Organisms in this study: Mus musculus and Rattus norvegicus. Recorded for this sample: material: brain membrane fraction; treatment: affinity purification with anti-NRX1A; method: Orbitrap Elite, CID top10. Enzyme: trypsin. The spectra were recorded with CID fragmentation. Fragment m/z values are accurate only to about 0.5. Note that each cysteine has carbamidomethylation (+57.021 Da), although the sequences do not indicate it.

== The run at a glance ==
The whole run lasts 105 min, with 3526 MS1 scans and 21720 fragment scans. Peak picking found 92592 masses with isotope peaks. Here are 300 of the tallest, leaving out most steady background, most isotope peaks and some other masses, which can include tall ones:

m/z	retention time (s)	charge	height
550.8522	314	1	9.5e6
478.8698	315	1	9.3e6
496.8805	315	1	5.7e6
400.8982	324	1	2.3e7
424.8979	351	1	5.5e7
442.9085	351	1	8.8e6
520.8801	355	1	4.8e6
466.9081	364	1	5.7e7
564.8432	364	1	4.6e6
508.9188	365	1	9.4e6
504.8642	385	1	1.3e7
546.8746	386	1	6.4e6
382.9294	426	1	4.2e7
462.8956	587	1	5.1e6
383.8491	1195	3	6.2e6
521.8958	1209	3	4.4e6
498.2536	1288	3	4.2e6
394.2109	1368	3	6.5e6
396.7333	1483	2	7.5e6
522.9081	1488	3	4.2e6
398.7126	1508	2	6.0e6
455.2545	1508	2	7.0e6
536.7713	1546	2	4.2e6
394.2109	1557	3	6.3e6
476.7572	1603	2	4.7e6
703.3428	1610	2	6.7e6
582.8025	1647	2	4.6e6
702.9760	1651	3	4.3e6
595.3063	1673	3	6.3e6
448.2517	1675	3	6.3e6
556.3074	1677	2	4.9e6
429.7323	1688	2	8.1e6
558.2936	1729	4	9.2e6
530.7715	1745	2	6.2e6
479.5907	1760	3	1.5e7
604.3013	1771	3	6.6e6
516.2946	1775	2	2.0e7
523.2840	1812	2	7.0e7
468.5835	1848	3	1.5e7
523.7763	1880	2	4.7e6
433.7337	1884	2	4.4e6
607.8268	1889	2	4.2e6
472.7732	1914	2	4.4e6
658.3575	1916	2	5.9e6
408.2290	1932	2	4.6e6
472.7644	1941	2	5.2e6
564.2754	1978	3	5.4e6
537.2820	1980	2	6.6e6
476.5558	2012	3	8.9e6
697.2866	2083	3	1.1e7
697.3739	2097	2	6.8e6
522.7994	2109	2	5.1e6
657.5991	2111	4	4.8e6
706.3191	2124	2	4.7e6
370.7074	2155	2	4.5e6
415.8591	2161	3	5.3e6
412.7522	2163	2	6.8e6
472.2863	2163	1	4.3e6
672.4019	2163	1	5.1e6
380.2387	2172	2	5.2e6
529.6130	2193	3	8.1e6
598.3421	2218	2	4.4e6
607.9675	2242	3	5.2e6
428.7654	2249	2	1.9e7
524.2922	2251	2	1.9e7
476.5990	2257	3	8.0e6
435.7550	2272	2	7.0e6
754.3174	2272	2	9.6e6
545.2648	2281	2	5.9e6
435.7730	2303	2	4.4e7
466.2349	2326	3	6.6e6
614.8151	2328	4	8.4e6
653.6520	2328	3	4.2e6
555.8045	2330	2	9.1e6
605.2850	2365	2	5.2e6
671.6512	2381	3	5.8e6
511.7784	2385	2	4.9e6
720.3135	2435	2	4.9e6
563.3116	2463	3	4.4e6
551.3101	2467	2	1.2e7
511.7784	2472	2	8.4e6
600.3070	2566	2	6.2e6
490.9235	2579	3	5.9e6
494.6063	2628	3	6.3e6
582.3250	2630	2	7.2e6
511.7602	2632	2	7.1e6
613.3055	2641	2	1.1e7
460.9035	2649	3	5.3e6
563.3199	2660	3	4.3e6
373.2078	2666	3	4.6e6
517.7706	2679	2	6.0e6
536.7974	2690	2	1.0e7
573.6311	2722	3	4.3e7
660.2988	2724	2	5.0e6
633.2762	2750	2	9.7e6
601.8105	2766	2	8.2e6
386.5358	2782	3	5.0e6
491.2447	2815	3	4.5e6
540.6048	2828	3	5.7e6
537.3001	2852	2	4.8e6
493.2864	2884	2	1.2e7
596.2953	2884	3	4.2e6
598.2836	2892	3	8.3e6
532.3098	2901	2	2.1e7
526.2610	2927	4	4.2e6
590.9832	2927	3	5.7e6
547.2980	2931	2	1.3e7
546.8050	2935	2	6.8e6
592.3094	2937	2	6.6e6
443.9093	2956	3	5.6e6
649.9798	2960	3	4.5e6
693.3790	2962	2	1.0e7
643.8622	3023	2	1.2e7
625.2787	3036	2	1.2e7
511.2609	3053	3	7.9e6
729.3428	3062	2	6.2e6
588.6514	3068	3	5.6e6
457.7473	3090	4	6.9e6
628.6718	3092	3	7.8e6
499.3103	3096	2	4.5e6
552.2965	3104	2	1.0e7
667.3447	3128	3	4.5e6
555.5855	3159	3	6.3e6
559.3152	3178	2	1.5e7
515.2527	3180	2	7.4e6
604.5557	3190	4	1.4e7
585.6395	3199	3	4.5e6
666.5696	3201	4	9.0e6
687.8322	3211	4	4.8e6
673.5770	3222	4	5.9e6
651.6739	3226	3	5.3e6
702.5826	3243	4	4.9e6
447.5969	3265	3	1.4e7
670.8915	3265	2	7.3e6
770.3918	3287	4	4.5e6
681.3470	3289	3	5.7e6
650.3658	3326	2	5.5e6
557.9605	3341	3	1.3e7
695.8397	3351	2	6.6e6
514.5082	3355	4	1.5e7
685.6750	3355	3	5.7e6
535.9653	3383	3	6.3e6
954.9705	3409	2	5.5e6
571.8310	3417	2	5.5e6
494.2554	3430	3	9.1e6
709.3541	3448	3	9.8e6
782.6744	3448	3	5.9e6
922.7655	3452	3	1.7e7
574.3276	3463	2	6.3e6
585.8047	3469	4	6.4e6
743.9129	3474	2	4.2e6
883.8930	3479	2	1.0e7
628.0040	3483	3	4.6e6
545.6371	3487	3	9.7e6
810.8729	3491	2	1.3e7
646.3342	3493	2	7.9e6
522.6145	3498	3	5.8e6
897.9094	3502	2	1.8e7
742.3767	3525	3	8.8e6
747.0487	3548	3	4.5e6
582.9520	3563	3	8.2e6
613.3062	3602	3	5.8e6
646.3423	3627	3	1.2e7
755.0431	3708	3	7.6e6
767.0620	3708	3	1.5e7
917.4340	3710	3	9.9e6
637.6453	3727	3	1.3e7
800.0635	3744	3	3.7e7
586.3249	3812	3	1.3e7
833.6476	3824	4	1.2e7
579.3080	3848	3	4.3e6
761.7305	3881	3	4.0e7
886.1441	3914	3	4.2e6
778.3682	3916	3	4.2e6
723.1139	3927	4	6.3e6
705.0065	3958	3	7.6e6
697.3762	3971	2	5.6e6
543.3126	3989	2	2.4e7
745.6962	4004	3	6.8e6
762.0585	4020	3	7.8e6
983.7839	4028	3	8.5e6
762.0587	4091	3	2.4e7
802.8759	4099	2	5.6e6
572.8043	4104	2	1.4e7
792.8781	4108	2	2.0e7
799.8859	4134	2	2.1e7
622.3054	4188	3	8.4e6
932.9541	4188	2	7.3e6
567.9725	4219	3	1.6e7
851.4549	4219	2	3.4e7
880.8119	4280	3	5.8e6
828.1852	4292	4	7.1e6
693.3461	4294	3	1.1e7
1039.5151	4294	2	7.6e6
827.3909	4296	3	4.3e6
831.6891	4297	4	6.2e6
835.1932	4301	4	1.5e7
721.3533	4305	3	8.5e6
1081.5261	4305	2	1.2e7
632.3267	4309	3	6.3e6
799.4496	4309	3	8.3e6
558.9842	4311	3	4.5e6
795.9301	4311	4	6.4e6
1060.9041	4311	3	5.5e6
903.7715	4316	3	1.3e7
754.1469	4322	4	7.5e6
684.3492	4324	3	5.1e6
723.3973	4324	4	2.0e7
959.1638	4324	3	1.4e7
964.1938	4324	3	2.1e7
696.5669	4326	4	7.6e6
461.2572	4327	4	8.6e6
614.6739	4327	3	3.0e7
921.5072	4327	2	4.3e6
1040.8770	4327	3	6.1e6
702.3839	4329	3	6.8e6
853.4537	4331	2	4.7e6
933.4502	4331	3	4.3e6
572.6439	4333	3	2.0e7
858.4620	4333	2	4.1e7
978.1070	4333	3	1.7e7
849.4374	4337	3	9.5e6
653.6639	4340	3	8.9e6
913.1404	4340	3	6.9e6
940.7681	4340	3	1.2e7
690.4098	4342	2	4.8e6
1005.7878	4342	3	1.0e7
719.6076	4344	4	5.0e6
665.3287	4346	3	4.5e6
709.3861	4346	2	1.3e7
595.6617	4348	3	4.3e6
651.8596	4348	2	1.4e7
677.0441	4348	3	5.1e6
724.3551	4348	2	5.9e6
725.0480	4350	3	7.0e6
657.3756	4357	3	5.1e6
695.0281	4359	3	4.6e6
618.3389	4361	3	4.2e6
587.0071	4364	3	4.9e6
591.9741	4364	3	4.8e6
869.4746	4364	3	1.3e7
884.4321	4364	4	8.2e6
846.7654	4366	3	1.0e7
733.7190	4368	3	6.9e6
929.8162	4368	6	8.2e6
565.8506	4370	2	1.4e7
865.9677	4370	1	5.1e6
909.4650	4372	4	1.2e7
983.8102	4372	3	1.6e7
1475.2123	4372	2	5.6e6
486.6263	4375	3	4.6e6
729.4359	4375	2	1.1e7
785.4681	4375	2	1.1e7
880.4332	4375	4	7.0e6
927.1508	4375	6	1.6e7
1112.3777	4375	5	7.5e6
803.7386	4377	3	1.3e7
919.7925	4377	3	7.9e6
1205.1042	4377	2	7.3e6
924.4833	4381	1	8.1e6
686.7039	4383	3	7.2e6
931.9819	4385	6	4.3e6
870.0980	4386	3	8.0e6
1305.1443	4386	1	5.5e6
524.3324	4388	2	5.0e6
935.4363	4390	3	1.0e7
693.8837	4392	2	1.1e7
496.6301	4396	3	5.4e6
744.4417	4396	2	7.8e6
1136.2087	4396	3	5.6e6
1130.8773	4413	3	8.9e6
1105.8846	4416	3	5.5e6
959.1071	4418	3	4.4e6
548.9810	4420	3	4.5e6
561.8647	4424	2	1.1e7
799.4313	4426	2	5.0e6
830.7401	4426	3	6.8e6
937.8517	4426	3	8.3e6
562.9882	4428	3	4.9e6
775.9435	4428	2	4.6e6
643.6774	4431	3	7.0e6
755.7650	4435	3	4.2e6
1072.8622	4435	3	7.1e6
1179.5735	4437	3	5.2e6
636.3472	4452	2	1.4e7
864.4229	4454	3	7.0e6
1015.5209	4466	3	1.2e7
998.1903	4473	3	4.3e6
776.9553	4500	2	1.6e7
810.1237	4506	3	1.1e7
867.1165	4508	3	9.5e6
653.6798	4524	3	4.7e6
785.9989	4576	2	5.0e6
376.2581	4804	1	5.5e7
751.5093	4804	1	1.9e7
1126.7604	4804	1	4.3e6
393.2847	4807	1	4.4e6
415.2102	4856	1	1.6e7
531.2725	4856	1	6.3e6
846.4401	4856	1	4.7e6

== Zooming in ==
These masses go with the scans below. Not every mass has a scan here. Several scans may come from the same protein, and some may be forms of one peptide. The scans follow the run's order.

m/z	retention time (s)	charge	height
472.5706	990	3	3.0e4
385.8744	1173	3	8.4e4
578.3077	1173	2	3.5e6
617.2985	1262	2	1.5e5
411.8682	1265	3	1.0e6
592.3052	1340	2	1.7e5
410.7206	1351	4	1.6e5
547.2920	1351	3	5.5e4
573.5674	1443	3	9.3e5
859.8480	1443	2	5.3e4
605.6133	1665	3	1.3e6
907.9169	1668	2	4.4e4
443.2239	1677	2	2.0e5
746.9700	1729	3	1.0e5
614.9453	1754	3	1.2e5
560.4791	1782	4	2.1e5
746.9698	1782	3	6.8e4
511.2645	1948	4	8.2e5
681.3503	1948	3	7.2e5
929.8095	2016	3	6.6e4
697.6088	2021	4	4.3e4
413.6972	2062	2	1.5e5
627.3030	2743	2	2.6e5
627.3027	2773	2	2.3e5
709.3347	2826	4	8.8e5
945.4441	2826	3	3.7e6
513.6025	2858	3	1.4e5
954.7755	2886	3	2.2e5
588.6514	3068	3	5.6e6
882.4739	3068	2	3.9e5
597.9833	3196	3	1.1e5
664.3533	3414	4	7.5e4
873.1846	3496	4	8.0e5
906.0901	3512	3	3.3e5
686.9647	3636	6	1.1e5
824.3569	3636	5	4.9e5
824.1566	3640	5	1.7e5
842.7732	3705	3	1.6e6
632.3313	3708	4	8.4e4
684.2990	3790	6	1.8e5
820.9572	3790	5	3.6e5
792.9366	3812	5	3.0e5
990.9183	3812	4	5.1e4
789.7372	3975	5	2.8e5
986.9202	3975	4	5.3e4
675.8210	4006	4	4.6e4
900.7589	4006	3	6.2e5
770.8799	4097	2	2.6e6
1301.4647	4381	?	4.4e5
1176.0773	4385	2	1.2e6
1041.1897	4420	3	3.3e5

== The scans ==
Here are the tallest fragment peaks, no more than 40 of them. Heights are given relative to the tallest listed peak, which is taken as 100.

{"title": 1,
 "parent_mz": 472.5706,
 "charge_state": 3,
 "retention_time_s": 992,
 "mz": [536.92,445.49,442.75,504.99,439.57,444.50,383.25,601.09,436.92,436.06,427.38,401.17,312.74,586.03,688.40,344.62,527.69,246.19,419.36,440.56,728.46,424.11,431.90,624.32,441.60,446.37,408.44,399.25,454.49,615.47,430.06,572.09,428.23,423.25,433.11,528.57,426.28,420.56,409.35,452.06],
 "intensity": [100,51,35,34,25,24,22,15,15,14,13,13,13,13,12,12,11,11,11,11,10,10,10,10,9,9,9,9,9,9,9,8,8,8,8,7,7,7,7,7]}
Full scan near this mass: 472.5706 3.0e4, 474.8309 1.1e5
Ions assigned:
246.19 y2
383.25 y3
399.25 b9-H2O++
401.17 y7++ or y11+++
408.44 b9++
423.25 b5-H2O
536.92 y10++
586.03 b12++
601.09 y11++
615.47 b7
688.40 y6
728.46 b8
Rank 1: AGSKPSSLSM(+15.99)AHGR(+14.02)
Conf.: 0.85

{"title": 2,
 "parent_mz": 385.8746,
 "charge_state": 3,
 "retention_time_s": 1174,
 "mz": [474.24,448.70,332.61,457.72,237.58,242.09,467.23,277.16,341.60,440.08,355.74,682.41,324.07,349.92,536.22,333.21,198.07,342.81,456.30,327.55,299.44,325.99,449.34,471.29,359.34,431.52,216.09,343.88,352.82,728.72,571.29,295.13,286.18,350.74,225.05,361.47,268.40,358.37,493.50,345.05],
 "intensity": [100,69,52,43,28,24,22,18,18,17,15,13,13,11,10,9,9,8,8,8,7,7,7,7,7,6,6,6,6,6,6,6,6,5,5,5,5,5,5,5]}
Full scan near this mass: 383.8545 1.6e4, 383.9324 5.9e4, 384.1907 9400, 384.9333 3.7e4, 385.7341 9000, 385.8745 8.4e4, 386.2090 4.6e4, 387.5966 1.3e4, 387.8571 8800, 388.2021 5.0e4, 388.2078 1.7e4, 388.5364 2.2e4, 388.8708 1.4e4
Ions assigned:
237.58 y4++
242.09 b2
332.61 b6-H2O++
341.60 b6++
448.70 y8-H2O++
456.30 y4-H2O
457.72 y8++
467.23 b4
474.24 y4
536.22 b5-H2O
682.41 b6
Rank 1: LQPQSQPTTR
Conf.: 0.90

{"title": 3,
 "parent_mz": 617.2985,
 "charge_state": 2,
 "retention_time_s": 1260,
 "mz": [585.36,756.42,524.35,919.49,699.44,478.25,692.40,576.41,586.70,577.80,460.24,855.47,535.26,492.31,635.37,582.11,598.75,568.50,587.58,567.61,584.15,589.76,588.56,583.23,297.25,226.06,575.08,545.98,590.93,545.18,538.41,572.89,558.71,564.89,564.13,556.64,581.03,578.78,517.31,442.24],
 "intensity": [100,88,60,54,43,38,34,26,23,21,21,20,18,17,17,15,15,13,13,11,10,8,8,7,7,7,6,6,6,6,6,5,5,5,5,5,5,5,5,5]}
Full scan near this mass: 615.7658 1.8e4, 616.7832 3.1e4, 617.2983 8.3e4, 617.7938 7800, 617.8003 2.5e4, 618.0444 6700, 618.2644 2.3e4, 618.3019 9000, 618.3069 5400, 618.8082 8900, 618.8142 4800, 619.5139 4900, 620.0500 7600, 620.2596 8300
Ions assigned:
297.25 b3-H2O
460.24 b4-H2O
478.25 b4
517.31 b5-H2O
524.35 y10++
535.26 b5
545.18 y5
572.89 y11-H2O++
582.11 y11++
585.36 y6-NH3
699.44 y7
756.42 y8
919.49 y9
Rank 1: ADKYGPGPM(+15.99)GPK
Conf.: 0.99

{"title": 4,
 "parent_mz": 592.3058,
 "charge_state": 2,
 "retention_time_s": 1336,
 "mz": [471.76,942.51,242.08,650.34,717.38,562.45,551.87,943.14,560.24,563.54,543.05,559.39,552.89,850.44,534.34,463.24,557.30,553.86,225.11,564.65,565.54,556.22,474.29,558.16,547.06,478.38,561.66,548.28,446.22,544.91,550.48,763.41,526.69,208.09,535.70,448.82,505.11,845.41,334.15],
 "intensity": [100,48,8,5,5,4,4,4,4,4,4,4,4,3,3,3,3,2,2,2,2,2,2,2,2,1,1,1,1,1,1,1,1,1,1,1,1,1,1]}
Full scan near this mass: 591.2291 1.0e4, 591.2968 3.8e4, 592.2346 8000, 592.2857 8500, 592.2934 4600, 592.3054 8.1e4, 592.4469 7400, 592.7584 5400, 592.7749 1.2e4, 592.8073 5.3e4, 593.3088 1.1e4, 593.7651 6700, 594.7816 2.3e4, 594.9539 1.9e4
Relative to scan 2, the neutral mass is about 28.00 Da heavier. Recurring here: scan 2's b2 and y4. Moved by the same mass, divided by the ion's charge: that scan's y8++ to 471.76.
Ions assigned:
225.11 b2-NH3
242.08 b2
471.76 y8++
474.29 y4
717.38 y6
942.51 y8
Rank 1: LQPQS(+27.99)QPTTR
Conf.: 0.80

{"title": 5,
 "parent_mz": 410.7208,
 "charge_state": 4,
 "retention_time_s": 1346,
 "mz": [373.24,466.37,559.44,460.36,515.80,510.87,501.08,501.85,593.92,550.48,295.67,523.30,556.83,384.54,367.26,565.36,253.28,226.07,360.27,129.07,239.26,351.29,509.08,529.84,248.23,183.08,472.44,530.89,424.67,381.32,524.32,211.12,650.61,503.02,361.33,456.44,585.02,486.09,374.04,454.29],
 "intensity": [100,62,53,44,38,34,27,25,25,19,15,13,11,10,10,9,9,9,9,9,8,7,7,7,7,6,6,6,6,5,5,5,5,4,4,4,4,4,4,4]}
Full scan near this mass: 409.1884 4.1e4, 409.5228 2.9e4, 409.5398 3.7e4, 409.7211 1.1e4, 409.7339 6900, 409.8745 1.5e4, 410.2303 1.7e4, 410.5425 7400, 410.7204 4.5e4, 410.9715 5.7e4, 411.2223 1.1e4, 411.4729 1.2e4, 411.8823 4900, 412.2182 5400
Ions assigned:
226.07 b2
295.67 y5++
360.27 y6++
373.24 y10+++
424.67 y7++
460.36 y8++
510.87 y9++
523.30 b5
524.32 b5 isotope
550.48 y10-H2O++
559.44 y10++
593.92 y11-H2O++
Rank 1: PKPLSPTAEESAKER
Conf.: 0.99

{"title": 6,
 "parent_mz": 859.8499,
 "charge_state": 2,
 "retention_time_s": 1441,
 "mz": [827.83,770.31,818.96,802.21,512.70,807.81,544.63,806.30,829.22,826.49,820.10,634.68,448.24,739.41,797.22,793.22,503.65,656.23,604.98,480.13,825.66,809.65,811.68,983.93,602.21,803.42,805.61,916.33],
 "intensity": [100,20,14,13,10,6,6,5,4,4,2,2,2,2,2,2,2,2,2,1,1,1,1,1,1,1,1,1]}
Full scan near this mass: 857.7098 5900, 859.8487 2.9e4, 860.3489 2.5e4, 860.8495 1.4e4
Ions assigned:
544.63 y9++
802.21 y14++
Rank 1: DAAEEDERM(+15.99)YGSSSR
Conf.: 0.90

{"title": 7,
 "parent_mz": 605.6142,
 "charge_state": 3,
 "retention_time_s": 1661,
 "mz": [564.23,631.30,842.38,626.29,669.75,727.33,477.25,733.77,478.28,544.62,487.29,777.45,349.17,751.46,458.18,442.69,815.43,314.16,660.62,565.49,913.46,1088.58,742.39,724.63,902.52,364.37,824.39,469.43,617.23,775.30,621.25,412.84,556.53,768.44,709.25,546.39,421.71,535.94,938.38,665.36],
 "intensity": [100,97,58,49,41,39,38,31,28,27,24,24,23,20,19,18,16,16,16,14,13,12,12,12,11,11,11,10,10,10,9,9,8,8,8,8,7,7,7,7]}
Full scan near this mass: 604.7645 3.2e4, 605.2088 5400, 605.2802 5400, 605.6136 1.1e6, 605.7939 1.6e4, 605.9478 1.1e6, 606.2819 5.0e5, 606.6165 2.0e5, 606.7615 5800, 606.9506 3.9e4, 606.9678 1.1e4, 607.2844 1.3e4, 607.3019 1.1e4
Ions assigned:
314.16 b3
349.17 y3
364.37 y6++
421.71 y7++
442.69 b9-H2O++
477.25 y4
487.29 b10++
544.62 b11++ or y10++
546.39 y5-H2O
564.23 y5
626.29 b12++
631.30 b6
665.36 y12-H2O++
669.75 b13++
709.25 y6-H2O
727.33 y6
733.77 b14++
742.39 y14-H2O++
751.46 y14++
768.44 b15-H2O++
777.45 b15++
815.43 b8 or y15++
824.39 y7-H2O
842.38 y7
902.52 b9
913.46 y8
1088.58 b11
Rank 1: KGQPGYPSSADYSQSSR
Conf.: 0.99

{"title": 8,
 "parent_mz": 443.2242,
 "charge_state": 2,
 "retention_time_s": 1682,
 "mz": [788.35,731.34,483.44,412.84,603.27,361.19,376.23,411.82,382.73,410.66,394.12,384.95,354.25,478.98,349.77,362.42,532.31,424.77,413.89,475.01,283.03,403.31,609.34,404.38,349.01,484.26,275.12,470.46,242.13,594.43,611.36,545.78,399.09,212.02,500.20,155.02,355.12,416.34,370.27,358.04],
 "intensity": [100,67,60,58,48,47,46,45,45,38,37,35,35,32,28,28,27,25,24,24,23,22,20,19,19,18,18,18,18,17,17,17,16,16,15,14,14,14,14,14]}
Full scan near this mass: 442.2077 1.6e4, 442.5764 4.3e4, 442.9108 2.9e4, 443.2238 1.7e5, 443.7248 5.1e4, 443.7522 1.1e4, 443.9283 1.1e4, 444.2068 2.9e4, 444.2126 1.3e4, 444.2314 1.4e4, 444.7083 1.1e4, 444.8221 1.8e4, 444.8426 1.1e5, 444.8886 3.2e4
Ions assigned:
155.02 b2
212.02 b3
275.12 y3
283.03 b4
354.25 b5
403.31 y4
483.44 b6
484.26 b6 isotope
532.31 y5
603.27 y6
611.36 b7
731.34 y8
788.35 y9
Rank 1: PGGAAEQAGK
Conf.: 0.99

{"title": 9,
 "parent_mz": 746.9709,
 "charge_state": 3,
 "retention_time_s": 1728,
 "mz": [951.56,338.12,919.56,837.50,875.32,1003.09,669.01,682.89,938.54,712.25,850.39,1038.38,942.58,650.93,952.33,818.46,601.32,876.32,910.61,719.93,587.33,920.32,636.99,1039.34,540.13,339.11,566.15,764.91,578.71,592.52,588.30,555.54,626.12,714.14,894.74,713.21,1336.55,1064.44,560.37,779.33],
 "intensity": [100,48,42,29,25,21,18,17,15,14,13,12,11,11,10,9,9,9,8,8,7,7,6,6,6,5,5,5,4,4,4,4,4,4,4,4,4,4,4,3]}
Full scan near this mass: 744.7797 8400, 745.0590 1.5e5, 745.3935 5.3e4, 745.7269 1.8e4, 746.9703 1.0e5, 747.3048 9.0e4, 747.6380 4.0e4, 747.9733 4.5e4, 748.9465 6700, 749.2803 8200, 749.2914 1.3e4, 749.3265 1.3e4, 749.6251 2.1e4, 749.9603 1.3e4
Ions assigned:
338.12 y2
540.13 y4
566.15 b5
601.32 b11++
626.12 y16+++
669.01 y17+++
682.89 b12++
712.25 y6
713.21 y6 isotope
779.33 b7
837.50 y14++
850.39 b15++
875.32 y7
894.74 y15++
938.54 y16++
942.58 b17-H2O++
951.56 b17++
1003.09 y17++
1038.38 y8
1039.34 y8 isotope
1064.44 b10
Rank 1: SM(+15.99)ESN(+0.98)GRPSTHYYGDSDYR
Conf.: 0.98

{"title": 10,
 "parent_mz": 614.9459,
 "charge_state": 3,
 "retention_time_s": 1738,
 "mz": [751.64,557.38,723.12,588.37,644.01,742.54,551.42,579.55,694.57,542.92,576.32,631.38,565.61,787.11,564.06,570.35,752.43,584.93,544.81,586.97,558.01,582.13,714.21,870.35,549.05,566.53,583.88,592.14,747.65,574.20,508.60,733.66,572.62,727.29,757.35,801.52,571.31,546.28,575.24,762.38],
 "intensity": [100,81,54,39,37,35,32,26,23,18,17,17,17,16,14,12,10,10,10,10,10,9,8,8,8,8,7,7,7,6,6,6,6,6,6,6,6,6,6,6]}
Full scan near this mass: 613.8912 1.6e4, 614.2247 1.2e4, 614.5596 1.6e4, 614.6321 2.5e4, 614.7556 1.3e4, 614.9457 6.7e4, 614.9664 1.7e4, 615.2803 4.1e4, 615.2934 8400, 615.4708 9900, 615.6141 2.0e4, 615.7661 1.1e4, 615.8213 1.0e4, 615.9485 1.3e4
Ions assigned:
544.81 b11++
574.20 y5-H2O
592.14 y5
631.38 b6
870.35 y7
Rank 1: KGQPGYPSSADYS(+27.99)QSSR
Conf.: 0.10
Other possibilities: KGQPGYPSSADYSQS(+27.99)SR 0.10; KGQPGYPSSADYSQSS(+27.99)R 0.10
Positional isomers that this scan does not fully resolve.

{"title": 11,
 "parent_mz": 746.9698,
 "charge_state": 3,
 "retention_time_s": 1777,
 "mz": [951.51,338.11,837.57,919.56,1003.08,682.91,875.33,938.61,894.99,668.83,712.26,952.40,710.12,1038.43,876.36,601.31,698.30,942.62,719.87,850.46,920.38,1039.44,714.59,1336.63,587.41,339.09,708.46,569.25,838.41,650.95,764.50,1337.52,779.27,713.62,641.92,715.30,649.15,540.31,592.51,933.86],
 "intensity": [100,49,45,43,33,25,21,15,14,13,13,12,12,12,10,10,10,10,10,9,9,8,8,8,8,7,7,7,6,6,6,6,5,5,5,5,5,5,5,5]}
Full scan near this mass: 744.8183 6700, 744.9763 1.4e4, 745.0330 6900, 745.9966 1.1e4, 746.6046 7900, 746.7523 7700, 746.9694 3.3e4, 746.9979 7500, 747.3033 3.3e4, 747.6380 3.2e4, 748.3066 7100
Same precursor as scan 9. Shared peaks include scan 9's y4, y6, y7, y8, y14++, y15++, y16++ and y17++.
Ions assigned:
338.11 y2
540.31 y4
601.31 b11++
682.91 b12++
712.26 y6
764.50 b13++
779.27 b7
837.57 y14++
850.46 b15++
875.33 y7
894.99 y15++
938.61 y16++
942.62 b17-H2O++
951.51 b17++
1003.08 y17++
1038.43 y8
1039.44 y8 isotope
Rank 1: SM(+15.99)ESN(+0.98)GRPSTHYYGDSDYR
Conf.: 0.90

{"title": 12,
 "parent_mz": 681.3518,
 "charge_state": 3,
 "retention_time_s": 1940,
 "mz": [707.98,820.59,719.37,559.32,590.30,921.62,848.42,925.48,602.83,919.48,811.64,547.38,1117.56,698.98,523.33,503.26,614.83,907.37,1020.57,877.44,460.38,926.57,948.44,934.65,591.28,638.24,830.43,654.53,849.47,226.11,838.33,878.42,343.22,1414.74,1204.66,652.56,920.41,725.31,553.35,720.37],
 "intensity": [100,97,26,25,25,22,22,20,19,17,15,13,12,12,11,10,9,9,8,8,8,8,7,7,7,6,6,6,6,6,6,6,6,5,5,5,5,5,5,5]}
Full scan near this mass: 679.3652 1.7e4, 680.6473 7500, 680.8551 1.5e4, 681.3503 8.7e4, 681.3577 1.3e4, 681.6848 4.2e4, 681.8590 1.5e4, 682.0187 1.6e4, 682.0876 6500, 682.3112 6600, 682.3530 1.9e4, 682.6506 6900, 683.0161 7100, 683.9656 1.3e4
Relative to scan 5, this peptide measures about 402.18 Da heavier. The peaks in common include that scan's y8++ and y10++. Moved by the same mass: that scan's b5 to 925.48 (b9 here).
Ions assigned:
460.38 y8++
503.26 y4
547.38 y15+++
553.35 b11-H2O++
559.32 y10++
590.30 y5
591.28 y5 isotope
602.83 y11++
614.83 y17+++
652.56 y18+++
698.98 y13-H2O++
707.98 y13++
719.37 y6
720.37 y6 isotope
725.31 b7
811.64 y15-H2O++
820.59 y15++
830.43 y7-H2O
838.33 b8
848.42 y7
849.47 y7 isotope
919.48 y8
920.41 y8 isotope
921.62 y17++
925.48 b9
926.57 b9 isotope
934.65 b18++
1020.57 y9
1117.56 y10
1204.66 y11
1414.74 y13
Rank 1: SLSDPKPLSPTAEESAKER
Conf.: 0.99

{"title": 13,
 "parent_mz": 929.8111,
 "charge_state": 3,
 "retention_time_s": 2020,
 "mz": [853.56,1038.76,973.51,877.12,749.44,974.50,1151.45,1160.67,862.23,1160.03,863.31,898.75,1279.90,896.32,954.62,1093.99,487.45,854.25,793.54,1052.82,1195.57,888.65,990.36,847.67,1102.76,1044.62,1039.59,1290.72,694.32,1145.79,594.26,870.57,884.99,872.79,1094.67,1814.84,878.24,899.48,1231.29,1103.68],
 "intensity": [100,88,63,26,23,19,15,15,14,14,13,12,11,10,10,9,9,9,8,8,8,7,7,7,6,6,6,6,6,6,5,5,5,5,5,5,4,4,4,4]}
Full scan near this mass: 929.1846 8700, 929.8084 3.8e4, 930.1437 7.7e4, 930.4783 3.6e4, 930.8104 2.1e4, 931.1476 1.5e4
Ions assigned:
487.45 y10++
594.26 y6
749.44 y16++
853.56 y27+++
862.23 y18++
872.79 b19++
877.12 y28+++
954.62 y20++
973.51 y10
974.50 y10 isotope
990.36 y21++
1038.76 y22++
1044.62 y11
1093.99 y23-H2O++ or y23-NH3++
1102.76 y23++
1151.45 y24-H2O++ or y24-NH3++
1160.03 y24++
1195.57 y25++
1231.29 y26++
1279.90 y27++
1290.72 b14
1814.84 b20
Rank 1: GTAPAAS(+27.99)QPAGKPQPGPTTAPGPQPAGPPR
Conf.: 0.85

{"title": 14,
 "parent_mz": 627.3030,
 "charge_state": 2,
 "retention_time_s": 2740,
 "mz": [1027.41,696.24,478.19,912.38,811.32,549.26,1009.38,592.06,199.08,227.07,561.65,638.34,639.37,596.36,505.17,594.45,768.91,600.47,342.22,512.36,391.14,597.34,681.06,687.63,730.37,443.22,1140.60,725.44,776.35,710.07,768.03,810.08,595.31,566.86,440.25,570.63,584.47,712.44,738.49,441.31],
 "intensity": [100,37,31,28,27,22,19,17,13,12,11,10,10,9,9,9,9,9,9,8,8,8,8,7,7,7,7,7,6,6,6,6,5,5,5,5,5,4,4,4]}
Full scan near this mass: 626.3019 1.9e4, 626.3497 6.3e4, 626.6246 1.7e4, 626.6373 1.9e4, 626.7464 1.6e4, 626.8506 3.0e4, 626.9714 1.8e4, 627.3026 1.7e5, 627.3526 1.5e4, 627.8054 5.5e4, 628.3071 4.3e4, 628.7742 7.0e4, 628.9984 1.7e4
Ions assigned:
199.08 a2
227.07 b2
342.22 b3
391.14 y3
443.22 b4
478.19 y4
505.17 y9-H2O++
549.26 y5
696.24 y6
776.35 b7
811.32 y7
912.38 y8
1009.38 y9-H2O
1027.41 y9
1140.60 y10
Rank 1: LLDTS(+27.99)FASSER
Conf.: 0.90

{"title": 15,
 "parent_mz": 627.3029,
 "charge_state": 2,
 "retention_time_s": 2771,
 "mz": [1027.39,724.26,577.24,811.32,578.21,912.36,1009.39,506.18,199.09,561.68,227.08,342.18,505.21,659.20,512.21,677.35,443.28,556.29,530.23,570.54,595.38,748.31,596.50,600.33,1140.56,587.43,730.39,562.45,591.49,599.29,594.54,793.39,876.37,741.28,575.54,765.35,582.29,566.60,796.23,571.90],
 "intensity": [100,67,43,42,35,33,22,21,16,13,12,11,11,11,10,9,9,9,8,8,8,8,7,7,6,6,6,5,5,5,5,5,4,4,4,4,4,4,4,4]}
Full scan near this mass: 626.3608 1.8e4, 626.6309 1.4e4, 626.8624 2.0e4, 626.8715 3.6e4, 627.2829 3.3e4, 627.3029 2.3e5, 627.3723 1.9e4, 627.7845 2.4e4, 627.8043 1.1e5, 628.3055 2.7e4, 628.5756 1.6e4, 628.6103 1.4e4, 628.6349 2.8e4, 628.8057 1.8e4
Ions assigned:
199.09 a2
227.08 b2
342.18 b3
443.28 b4
505.21 y9-H2O++
506.18 y4
512.21 b5-H2O
530.23 b5
561.68 y10-H2O++
570.54 y10++
577.24 y5
659.20 b6-H2O
677.35 b6
724.26 y6
730.39 b7-H2O
748.31 b7
793.39 y7-H2O
811.32 y7
912.36 y8
1009.39 y9-H2O
1027.39 y9
1140.56 y10
Rank 1: LLDTSFAS(+27.99)SER
Conf.: 0.45
Other possibilities: LLDTSFASS(+27.99)ER 0.45
Positional isomers that this scan does not fully resolve.

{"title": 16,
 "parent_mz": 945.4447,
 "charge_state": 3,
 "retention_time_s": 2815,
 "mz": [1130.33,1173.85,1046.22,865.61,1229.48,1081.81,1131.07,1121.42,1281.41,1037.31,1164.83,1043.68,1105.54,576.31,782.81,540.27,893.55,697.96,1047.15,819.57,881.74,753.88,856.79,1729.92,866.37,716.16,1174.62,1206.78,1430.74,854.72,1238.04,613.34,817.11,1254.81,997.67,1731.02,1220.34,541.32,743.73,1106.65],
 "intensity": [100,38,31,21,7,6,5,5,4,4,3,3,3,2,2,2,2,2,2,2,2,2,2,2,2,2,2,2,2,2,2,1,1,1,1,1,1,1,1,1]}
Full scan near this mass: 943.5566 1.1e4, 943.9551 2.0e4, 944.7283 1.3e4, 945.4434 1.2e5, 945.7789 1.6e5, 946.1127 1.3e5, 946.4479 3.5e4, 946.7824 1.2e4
Ions assigned:
576.31 b6
697.96 y18+++
782.81 y21+++
865.61 y15++
1043.68 y9
1046.22 y18++
1081.81 y19++
1105.54 b11
1106.65 b11 isotope
1130.33 y20++
1164.83 y21-H2O++
1173.85 y21++
1281.41 y23++
1729.92 y15
1731.02 y15 isotope
Rank 1: SSVSQSPAPTYPSDSHYTSLEQNVPR
Conf.: 0.99

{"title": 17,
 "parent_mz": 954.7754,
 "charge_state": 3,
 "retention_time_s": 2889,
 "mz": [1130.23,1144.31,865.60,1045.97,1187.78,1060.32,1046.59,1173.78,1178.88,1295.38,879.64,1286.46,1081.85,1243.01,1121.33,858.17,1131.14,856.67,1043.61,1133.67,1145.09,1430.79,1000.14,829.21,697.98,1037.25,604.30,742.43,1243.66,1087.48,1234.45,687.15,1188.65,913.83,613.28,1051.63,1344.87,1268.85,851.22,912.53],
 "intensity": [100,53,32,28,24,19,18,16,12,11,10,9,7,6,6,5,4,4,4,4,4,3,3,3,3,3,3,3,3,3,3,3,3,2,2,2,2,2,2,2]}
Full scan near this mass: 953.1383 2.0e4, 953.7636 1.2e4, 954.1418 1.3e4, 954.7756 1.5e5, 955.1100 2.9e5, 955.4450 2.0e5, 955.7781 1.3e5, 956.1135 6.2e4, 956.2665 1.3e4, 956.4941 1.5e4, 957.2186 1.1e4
Ions assigned:
604.30 b6
613.28 y5
742.43 y6
829.21 b16++
865.60 y15++
1043.61 y9
1045.97 y18++
1081.85 y19++
1130.23 y20++
1133.67 b11
1173.78 y21++
1286.46 y23-H2O++ or y23-NH3++
1295.38 y23++
1430.79 y12
Rank 1: SSVS(+27.99)QSPAPTYPSDSHYTSLEQNVPR
Conf.: 0.15
Other possibilities: SSVSQS(+27.99)PAPTYPSDSHYTSLEQNVPR 0.15; (+27.99)-SSVSQSPAPTYPSDSHYTSLEQNVPR 0.05
Positional isomers that this scan does not fully resolve.

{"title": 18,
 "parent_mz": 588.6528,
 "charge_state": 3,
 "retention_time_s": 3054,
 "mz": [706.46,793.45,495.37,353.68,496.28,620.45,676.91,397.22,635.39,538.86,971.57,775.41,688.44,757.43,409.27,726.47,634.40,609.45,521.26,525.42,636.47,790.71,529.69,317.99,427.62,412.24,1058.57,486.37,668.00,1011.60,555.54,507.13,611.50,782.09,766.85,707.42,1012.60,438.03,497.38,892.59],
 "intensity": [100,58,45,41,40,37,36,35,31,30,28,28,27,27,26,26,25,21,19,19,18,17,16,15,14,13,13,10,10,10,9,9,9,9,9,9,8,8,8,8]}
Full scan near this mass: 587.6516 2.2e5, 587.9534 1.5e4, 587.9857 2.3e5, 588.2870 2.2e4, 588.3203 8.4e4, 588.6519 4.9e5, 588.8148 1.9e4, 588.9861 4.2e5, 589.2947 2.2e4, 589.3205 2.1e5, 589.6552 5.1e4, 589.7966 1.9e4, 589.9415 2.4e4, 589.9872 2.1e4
Ions assigned:
397.22 y7++
409.27 y3
412.24 b4
486.37 b9++ or y9-H2O++
495.37 y9++
496.28 y4
525.42 b5
529.69 b10++ or y10-H2O++
538.86 y10++
609.45 y5
611.50 y11-H2O++
620.45 y11++
668.00 y12-H2O++
676.91 y12++
688.44 b6
706.46 y6
707.42 y6 isotope
726.47 y13++
757.43 b7-H2O
775.41 b7
790.71 y14++
793.45 y7
892.59 y8
971.57 b9
1058.57 b10
Rank 1: SPQVLYSPVSPLSPHR
Conf.: 0.99

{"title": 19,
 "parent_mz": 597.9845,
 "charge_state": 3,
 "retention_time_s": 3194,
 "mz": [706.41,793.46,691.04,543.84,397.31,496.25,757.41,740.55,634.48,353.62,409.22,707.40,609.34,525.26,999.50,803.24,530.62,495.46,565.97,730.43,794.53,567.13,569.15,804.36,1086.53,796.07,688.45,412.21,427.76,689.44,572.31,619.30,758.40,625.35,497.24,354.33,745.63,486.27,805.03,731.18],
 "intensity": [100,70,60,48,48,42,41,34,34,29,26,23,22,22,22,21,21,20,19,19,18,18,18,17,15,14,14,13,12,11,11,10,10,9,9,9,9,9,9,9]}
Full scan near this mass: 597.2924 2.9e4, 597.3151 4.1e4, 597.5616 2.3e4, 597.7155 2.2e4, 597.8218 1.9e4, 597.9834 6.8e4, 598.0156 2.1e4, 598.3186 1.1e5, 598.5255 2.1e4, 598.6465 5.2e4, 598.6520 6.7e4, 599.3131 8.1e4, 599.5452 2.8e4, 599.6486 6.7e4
Relative to scan 18, this peptide measures about 28.00 Da heavier. Shared peaks include that scan's b6, y3, y4, y5, y6, y7, y7++ and y9++. Shifted by that mass, divided by the ion's charge: that scan's b7 to 803.24, b9 to 999.50, b10 to 1086.53, y11++ to 634.48, y12++ to 691.04.
Ions assigned:
397.31 y7++
409.22 y3
412.21 b4
486.27 y9-H2O++
495.46 y9++
496.25 y4
497.24 y4 isotope
525.26 b5
543.84 b10++
569.15 y15+++
609.34 y5
625.35 y11-H2O++
634.48 y11++
688.45 b6
691.04 y12++
706.41 y6
707.40 y6 isotope
740.55 y13++
793.46 y7
794.53 y7 isotope
803.24 b7
999.50 b9
1086.53 b10
Rank 1: SPQVLYS(+27.99)PVSPLSPHR
Conf.: 0.85

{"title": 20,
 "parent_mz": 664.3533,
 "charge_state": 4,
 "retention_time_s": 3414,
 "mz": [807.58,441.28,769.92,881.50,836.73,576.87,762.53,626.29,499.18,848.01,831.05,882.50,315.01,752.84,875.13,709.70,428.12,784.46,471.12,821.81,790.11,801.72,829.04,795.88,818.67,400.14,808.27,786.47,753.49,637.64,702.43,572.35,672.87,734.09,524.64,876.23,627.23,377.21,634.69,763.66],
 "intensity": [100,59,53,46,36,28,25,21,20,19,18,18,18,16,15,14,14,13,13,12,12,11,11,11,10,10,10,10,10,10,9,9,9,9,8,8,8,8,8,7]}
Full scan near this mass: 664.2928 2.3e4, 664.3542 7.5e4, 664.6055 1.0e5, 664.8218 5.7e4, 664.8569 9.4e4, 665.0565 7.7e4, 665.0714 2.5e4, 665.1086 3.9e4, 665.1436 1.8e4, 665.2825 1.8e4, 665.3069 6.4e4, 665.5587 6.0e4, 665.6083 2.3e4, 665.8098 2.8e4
Ions assigned:
441.28 y8++
572.35 y5
576.87 y11++
626.29 y12++
702.43 b13++
734.09 y14++
762.53 y15++
769.92 y22+++
784.46 y7
807.58 y23+++
836.73 y24+++ or b24+++
881.50 y8
882.50 y8 isotope
Rank 1: FSLYQHQGGLGSQVSALPPN(+0.98)GLVRK
Conf.: 0.95

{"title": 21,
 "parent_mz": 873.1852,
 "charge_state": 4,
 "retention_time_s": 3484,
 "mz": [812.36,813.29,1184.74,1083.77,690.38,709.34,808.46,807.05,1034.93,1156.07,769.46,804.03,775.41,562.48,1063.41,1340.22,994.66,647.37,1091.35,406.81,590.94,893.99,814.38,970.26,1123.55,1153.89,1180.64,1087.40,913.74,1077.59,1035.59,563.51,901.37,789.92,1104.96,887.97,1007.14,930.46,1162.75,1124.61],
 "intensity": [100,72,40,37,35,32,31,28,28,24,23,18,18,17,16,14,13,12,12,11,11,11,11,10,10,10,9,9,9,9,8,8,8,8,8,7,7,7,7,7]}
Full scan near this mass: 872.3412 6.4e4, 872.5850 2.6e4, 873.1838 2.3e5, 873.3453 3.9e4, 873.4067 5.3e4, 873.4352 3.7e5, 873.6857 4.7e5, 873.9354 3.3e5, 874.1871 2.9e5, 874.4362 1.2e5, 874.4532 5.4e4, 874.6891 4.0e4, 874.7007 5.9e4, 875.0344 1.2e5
Ions assigned:
406.81 y6++
562.48 y9++
590.94 y10++
690.38 b22+++
789.92 b25+++
812.36 y6
1034.93 b22++
1035.59 y19-H2O++
1091.35 b23++
1123.55 y9
1124.61 y9 isotope
1156.07 b24++
1180.64 y10
Rank 1: LEPLGPGGVSGRPGKDPGEPAVLEGPTLPCCYGR
Conf.: 0.60

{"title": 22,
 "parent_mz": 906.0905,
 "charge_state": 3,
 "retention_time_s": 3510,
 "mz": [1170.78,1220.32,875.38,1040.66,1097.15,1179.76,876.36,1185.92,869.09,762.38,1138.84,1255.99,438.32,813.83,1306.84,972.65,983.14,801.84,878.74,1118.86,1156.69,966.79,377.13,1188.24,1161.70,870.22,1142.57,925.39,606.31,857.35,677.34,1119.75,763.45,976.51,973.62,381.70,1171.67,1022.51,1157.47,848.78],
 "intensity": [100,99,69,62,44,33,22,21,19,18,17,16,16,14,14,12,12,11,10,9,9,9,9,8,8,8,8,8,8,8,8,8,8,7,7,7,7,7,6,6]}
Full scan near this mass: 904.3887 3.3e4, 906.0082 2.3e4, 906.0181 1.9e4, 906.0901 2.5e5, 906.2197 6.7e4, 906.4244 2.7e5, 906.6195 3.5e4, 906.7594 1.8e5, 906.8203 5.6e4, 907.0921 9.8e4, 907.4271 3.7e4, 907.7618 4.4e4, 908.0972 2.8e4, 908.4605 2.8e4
Ions assigned:
377.13 b3
438.32 y8++
606.31 y5
677.34 y6
813.83 y22+++
857.35 y8-H2O
869.09 y16++
875.38 y8
876.36 y8 isotope
925.39 y17++
976.51 y9
983.14 y18++
1040.66 y19++
1097.15 y20++
1170.78 y21++
1220.32 y22++
1306.84 y12
Rank 1: NYVM(+15.99)IDDISELTKDSTPTASESQR
Conf.: 0.99

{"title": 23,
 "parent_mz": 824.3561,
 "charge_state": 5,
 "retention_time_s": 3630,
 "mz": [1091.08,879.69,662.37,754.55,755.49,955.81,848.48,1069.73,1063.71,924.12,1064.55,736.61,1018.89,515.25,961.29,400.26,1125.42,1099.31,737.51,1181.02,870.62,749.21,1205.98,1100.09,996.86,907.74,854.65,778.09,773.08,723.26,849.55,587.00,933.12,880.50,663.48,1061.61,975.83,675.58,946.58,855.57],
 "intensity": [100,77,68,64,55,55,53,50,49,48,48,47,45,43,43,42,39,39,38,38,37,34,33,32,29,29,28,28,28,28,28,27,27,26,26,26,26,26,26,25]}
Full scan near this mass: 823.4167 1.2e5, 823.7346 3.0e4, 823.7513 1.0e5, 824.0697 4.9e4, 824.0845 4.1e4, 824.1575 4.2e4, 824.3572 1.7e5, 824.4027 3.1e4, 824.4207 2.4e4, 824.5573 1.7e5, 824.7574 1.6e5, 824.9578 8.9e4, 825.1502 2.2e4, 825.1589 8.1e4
Ions assigned:
400.26 y3
515.25 y4
662.37 y5
663.48 y5 isotope
675.58 b11++
848.48 y6
849.55 y6 isotope
854.65 b14++
946.58 b16-H2O++ or y7-NH3
1063.71 b18++
1064.55 y8
1099.31 b19++
1125.42 b9
1205.98 y20++
Rank 1: REEGYM(+15.99)LDDSHCVVSDSEAYHLGQEETDWFDKPR isolated at M+1
Conf.: 0.40
Other possibilities: REEGYM(+15.99)LDDSHCVVSDSEAYHLGQ(+0.98)EETDWFDKPR 0.30
Either deamidation, or the instrument picked a heavier isotope.

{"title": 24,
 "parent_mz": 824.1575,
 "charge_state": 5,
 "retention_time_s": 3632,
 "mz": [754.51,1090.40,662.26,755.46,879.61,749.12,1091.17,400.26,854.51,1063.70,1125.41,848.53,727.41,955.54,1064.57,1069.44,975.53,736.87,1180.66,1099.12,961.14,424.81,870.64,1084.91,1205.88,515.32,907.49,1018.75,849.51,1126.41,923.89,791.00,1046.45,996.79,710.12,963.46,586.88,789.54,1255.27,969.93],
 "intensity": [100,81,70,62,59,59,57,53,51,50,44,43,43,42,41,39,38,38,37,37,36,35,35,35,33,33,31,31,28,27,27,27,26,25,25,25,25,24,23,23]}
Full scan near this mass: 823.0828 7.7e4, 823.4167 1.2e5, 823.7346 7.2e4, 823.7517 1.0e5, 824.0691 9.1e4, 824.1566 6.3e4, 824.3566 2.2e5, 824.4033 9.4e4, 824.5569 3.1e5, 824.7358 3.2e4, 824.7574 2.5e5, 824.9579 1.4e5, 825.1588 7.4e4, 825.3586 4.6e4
Ions assigned:
400.26 y3
424.81 y6++
515.32 y4
662.26 y5
736.87 y18+++
848.53 y6
849.51 y6 isotope
854.51 b14++
879.61 y14++
923.89 y23+++
955.54 b16++
961.14 y15++
963.46 y7
975.53 b25+++
996.79 y16++
1018.75 b26+++
1063.70 b18++
1099.12 b19++
1125.41 b9
1126.41 b9 isotope
1180.66 b20++
1205.88 y20++
1255.27 y21++
Rank 1: REEGYM(+15.99)LDDSHCVVSDSEAYHLGQEETDWFDKPR
Conf.: 0.99

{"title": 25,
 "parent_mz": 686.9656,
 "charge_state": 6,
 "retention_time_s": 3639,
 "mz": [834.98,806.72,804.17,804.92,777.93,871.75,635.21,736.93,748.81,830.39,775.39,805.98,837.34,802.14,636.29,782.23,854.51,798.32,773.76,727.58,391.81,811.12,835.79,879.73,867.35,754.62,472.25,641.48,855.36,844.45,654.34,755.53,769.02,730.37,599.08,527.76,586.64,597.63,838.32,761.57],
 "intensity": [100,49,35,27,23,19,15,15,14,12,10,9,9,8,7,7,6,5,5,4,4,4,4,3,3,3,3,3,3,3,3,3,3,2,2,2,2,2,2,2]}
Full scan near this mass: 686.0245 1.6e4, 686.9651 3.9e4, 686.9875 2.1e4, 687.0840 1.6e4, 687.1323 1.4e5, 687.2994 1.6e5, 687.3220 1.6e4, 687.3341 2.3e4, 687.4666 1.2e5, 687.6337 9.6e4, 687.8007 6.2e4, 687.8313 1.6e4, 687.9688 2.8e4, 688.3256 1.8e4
Ions assigned:
472.25 b4
635.21 b5
636.29 b5 isotope
736.93 y18+++
775.39 y19+++
782.23 b6
804.17 y20+++
830.39 y6-H2O
837.34 y21+++
Rank 1: REEGYM(+15.99)LDDSHCVVSDSEAYHLGQEETDWFDKPR
Conf.: 0.90

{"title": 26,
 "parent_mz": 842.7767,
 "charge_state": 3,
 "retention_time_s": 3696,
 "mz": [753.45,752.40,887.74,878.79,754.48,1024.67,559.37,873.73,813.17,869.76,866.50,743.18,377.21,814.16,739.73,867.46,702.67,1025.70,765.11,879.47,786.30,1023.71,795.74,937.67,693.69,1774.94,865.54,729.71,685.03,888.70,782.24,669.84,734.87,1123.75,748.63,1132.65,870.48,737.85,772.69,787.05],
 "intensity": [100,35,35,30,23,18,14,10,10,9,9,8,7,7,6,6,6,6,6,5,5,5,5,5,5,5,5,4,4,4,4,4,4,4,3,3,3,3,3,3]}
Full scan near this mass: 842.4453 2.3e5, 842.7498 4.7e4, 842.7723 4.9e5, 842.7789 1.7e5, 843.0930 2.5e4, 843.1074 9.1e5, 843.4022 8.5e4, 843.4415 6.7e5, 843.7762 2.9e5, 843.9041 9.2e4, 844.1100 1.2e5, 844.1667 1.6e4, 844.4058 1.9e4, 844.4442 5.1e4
Relative to scan 20, this peptide measures about 128.08 Da lighter. Recurring here: that scan's b13++. Moved by the same mass, divided by the ion's charge: that scan's y8 to 753.45 (y7 here), y8++ to 377.21 (y7++ here), y14++ to 669.84 (y13++ here), y23+++ to 765.11 (y22+++ here).
Ions assigned:
377.21 y7++
559.37 y5
669.84 y13++
702.67 b13++
753.45 y7
754.48 y7 isotope
765.11 y22+++
866.50 y8
867.46 y8 isotope
878.79 b17-H2O++ or b17-NH3++
887.74 b17++
937.67 y9
1024.67 y10
1025.70 y10 isotope
1123.75 y11
Rank 1: FSLYQHQGGLGSQVSALPPN(+0.98)GLVR
Conf.: 0.85

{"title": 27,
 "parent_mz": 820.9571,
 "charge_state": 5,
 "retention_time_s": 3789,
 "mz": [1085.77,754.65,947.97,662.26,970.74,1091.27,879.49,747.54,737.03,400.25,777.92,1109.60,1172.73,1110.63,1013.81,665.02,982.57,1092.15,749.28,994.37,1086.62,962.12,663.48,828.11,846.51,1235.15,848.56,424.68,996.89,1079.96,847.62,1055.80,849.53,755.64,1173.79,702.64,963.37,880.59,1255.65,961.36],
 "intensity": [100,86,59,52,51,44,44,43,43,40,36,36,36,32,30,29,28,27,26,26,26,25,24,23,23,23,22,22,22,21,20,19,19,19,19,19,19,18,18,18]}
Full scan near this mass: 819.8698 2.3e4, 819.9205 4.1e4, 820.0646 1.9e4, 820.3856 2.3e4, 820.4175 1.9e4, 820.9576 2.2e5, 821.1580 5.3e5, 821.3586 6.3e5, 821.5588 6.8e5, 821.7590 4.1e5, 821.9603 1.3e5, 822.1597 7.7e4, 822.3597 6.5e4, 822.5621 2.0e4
Relative to scan 24, the neutral mass is about 16.00 Da lighter. The peaks in common include that scan's y3, y5, y6, y6++, y7 and y18+++. Moved by the same mass, divided by the ion's charge: that scan's b9 to 1109.60, b14++ to 846.51, b18++ to 1055.80, b19++ to 1091.27, b20++ to 1172.73.
Ions assigned:
400.25 y3
424.68 y6++
662.26 y5
737.03 y18+++
747.54 b12++
749.28 b6-NH3
754.65 y12++
846.51 b14++
848.56 y6
879.49 b7 or y14++
963.37 y7
994.37 b8
1055.80 b18++
1091.27 b19++
1109.60 b9
1110.63 b9 isotope
1172.73 b20++
Rank 1: REEGYMLDDSHCVVSDSEAYHLGQEETDWFDKPR
Conf.: 0.90

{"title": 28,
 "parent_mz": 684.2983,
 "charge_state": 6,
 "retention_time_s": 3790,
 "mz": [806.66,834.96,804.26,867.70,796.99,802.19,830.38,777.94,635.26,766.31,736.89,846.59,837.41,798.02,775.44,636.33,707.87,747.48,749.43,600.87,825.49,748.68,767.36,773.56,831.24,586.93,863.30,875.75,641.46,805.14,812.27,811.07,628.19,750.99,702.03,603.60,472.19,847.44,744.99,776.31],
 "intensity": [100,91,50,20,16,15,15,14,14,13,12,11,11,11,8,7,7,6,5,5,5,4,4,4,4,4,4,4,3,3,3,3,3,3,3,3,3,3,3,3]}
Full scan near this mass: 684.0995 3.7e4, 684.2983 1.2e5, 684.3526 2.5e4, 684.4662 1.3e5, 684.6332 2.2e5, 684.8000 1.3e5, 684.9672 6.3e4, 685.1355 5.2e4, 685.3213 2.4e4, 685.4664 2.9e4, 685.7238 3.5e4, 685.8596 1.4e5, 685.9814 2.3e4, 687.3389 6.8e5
Against scan 25, the neutral mass is about 16.00 Da lighter. Recurring here: scan 25's b4, b5, y18+++ and y20+++. Shifted by that mass: that scan's b6 to 766.31.
Ions assigned:
472.19 b4
635.26 b5
636.33 b5 isotope
736.89 y18+++
766.31 b6
767.36 b6 isotope
796.99 b13++
804.26 y20+++
830.38 y6-H2O
831.24 y6-H2O isotope
837.41 y21+++ or b14-H2O++
846.59 b14++
Rank 1: REEGYMLDDSHCVVSDSEAYHLGQEETDWFDKPR
Conf.: 0.90

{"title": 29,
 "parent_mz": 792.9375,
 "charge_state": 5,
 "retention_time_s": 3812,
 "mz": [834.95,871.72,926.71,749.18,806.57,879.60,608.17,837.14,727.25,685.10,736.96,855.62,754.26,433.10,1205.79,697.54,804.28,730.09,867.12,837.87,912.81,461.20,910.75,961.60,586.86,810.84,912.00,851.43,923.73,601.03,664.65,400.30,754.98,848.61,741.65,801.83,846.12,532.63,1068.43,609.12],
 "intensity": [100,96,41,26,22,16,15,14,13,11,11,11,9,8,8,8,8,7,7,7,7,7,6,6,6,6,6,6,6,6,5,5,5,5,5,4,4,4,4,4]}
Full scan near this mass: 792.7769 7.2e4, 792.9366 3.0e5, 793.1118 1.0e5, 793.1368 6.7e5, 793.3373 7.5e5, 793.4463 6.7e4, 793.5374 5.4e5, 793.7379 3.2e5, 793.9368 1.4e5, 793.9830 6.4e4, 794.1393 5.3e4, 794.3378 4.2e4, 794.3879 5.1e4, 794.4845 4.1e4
Against scan 24, this peptide measures about 156.10 Da lighter. Shared peaks include that scan's y3, y6, y14++, y18+++ and y20++.
Ions assigned:
400.30 y3
461.20 b4-H2O
608.17 b5-H2O
609.12 b5-H2O isotope
727.25 b12++
736.96 y18+++
754.26 y12++
837.14 y21+++
848.61 y6
879.60 y14++
912.00 b16-H2O++
1205.79 y20++
Rank 1: EEGYM(+15.99)LDDSHCVVSDSEAYHLGQEETDWFDKPR
Conf.: 0.90

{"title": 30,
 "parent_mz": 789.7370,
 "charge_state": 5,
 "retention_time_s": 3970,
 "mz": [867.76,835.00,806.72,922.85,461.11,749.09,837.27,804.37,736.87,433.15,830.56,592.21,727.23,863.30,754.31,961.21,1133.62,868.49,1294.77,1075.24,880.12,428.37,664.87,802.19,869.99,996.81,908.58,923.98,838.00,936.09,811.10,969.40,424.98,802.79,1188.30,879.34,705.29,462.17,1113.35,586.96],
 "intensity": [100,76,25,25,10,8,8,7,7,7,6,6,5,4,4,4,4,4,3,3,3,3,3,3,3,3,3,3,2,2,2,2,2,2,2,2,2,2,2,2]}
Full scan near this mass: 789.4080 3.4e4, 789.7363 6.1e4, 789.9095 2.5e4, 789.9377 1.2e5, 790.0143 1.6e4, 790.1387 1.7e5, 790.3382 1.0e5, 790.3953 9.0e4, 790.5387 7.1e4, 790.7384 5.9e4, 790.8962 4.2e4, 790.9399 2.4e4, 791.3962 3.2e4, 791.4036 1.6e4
Compared with scan 29, the neutral mass is about 16.00 Da lighter. The peaks in common include that scan's y12++, y18+++ and y21+++.
Ions assigned:
461.11 b4-H2O
462.17 b4-H2O isotope
592.21 b5-H2O
736.87 y18+++
754.31 y12++
811.10 y13++
830.56 y6-H2O
837.27 y21+++
996.81 y16++
Rank 1: EEGYMLDDSHCVVSDSEAYHLGQEETDWFDKPR
Conf.: 0.90

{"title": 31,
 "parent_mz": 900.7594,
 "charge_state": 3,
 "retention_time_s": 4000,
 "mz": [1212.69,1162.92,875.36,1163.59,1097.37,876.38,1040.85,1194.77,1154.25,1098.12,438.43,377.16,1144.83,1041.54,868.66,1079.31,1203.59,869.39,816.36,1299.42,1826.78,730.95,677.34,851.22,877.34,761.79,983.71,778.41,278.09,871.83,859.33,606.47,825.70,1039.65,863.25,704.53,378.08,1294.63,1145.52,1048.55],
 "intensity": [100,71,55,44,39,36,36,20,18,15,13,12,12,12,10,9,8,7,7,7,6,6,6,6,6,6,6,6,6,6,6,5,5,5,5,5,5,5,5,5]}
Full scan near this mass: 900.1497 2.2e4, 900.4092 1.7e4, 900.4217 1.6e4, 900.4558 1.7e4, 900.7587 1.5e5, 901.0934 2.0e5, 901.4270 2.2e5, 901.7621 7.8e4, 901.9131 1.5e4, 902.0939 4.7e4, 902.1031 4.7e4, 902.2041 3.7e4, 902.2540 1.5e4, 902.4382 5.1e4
Against scan 22, the neutral mass is about 15.99 Da lighter. Shared peaks include that scan's b3, y5, y6, y8, y8++, y16++, y19++ and y20++. Shifted by that mass, divided by the ion's charge: that scan's y21++ to 1162.92.
Ions assigned:
278.09 b2
377.16 b3
438.43 y8++
606.47 y5
677.34 y6
704.53 y13++
761.79 b13++
778.41 y7
816.36 y15-H2O++
825.70 y15++
851.22 b7
868.66 y16++
875.36 y8
876.38 y8 isotope
1040.85 y19++
1097.37 y20++
1162.92 y21++
1163.59 b10-NH3
Rank 1: NYVMIDDISELTKDSTPTASESQR
Conf.: 0.99

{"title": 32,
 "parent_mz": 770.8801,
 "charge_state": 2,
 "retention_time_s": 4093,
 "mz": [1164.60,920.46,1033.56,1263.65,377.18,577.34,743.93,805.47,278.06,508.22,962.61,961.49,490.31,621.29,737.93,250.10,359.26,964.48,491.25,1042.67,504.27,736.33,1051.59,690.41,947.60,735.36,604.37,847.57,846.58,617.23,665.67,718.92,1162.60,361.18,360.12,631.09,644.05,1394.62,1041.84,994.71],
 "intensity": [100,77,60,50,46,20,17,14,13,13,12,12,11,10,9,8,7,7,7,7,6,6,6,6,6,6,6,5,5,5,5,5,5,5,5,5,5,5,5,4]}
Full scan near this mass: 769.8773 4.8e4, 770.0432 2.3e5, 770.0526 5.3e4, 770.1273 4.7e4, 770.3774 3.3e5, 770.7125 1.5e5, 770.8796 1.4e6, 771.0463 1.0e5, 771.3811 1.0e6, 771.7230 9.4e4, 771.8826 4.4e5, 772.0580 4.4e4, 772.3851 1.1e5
Ions assigned:
250.10 a2
278.06 b2
359.26 b3-H2O
361.18 y3
377.18 b3
490.31 y4
508.22 b4
577.34 y5
604.37 b5-NH3
621.29 b5
690.41 y6
736.33 b6
805.47 y7
920.46 y8
964.48 b8
1033.56 y9
1051.59 b9
1162.60 b10-H2O
1164.60 y10
1263.65 y11
1394.62 b12
Rank 1: NYVMIDDISELTK
Conf.: 0.99

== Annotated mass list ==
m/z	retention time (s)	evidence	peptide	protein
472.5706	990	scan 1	AGSKPSSLSM(+15.99)AHGR(+14.02)	Bsn
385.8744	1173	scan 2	LQPQSQPTTR	Bsn
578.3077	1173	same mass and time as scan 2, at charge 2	LQPQSQPTTR	Bsn
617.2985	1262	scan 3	ADKYGPGPM(+15.99)GPK	Bsn
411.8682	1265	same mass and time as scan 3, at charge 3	ADKYGPGPM(+15.99)GPK	Bsn
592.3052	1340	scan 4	LQPQS(+27.99)QPTTR (uncertain)	Bsn, if the peptide is right
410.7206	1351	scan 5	PKPLSPTAEESAKER	Bsn
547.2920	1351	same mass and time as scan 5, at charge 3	PKPLSPTAEESAKER	Bsn
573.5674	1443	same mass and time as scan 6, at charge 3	DAAEEDERM(+15.99)YGSSSR	Bsn
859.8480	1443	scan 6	DAAEEDERM(+15.99)YGSSSR	Bsn
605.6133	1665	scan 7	KGQPGYPSSADYSQSSR	Bsn
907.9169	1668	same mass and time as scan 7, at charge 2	KGQPGYPSSADYSQSSR	Bsn
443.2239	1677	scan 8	PGGAAEQAGK	Bsn
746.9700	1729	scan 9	SM(+15.99)ESN(+0.98)GRPSTHYYGDSDYR	Bsn
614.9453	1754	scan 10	KGQPGYPSSADYS(+27.99)QSSR (only a guess)	Bsn, if the peptide is right
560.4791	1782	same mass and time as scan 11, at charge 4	SM(+15.99)ESN(+0.98)GRPSTHYYGDSDYR	Bsn
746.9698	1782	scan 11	SM(+15.99)ESN(+0.98)GRPSTHYYGDSDYR	Bsn
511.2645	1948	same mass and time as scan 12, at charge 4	SLSDPKPLSPTAEESAKER	Bsn
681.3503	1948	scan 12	SLSDPKPLSPTAEESAKER	Bsn
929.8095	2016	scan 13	GTAPAAS(+27.99)QPAGKPQPGPTTAPGPQPAGPPR	Bsn
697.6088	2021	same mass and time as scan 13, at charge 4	GTAPAAS(+27.99)QPAGKPQPGPTTAPGPQPAGPPR	Bsn
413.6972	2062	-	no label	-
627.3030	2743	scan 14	LLDTS(+27.99)FASSER	Bsn
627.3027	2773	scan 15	LLDTSFAS(+27.99)SER (site uncertain)	Bsn
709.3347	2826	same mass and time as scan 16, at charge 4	SSVSQSPAPTYPSDSHYTSLEQNVPR	Bsn
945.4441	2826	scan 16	SSVSQSPAPTYPSDSHYTSLEQNVPR	Bsn
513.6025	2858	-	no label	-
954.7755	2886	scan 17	SSVS(+27.99)QSPAPTYPSDSHYTSLEQNVPR (only a guess)	Bsn, if the peptide is right
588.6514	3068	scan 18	SPQVLYSPVSPLSPHR	Bsn
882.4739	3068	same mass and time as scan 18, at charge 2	SPQVLYSPVSPLSPHR	Bsn
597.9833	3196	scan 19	SPQVLYS(+27.99)PVSPLSPHR	Bsn
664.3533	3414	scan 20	FSLYQHQGGLGSQVSALPPN(+0.98)GLVRK	Bsn
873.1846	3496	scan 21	LEPLGPGGVSGRPGKDPGEPAVLEGPTLPCCYGR (uncertain)	Bsn, if the peptide is right
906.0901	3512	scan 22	NYVM(+15.99)IDDISELTKDSTPTASESQR	Bsn
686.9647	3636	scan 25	REEGYM(+15.99)LDDSHCVVSDSEAYHLGQEETDWFDKPR	Bsn
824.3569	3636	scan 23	REEGYM(+15.99)LDDSHCVVSDSEAYHLGQEETDWFDKPR isolated at M+1 (only a guess)	Bsn, if the peptide is right
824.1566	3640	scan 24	REEGYM(+15.99)LDDSHCVVSDSEAYHLGQEETDWFDKPR	Bsn
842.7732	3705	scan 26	FSLYQHQGGLGSQVSALPPN(+0.98)GLVR	Bsn
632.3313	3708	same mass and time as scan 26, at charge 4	FSLYQHQGGLGSQVSALPPN(+0.98)GLVR	Bsn
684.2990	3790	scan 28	REEGYMLDDSHCVVSDSEAYHLGQEETDWFDKPR	Bsn
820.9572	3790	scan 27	REEGYMLDDSHCVVSDSEAYHLGQEETDWFDKPR	Bsn
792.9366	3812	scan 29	EEGYM(+15.99)LDDSHCVVSDSEAYHLGQEETDWFDKPR	Bsn
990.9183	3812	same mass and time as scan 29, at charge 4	EEGYM(+15.99)LDDSHCVVSDSEAYHLGQEETDWFDKPR	Bsn
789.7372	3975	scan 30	EEGYMLDDSHCVVSDSEAYHLGQEETDWFDKPR	Bsn
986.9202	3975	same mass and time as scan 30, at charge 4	EEGYMLDDSHCVVSDSEAYHLGQEETDWFDKPR	Bsn
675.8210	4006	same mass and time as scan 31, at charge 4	NYVMIDDISELTKDSTPTASESQR	Bsn
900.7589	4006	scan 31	NYVMIDDISELTKDSTPTASESQR	Bsn
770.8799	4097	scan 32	NYVMIDDISELTK	Bsn
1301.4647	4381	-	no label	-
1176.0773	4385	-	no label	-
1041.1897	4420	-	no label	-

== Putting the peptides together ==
- Scans 1, 2, 3, 5, 6, 7, 8, 9, 11, 12, 13, 14, 15, 16, 18, 19, 20, 22, 24, 25, 26, 27, 28, 29, 30, 31 and 32: 19 peptides of Protein bassoon (Bsn, O88737). These scans cover residues 2799-2825, 2858-2901, 3213-3262, 3317-3335, 3340-3351, 3438-3452, 3489-3502, 3564-3597, 3703-3719, 3814-3853 and 3917-3926 of its 3942 residues. Scans 4, 10, 17, 21 and 23 may belong here too.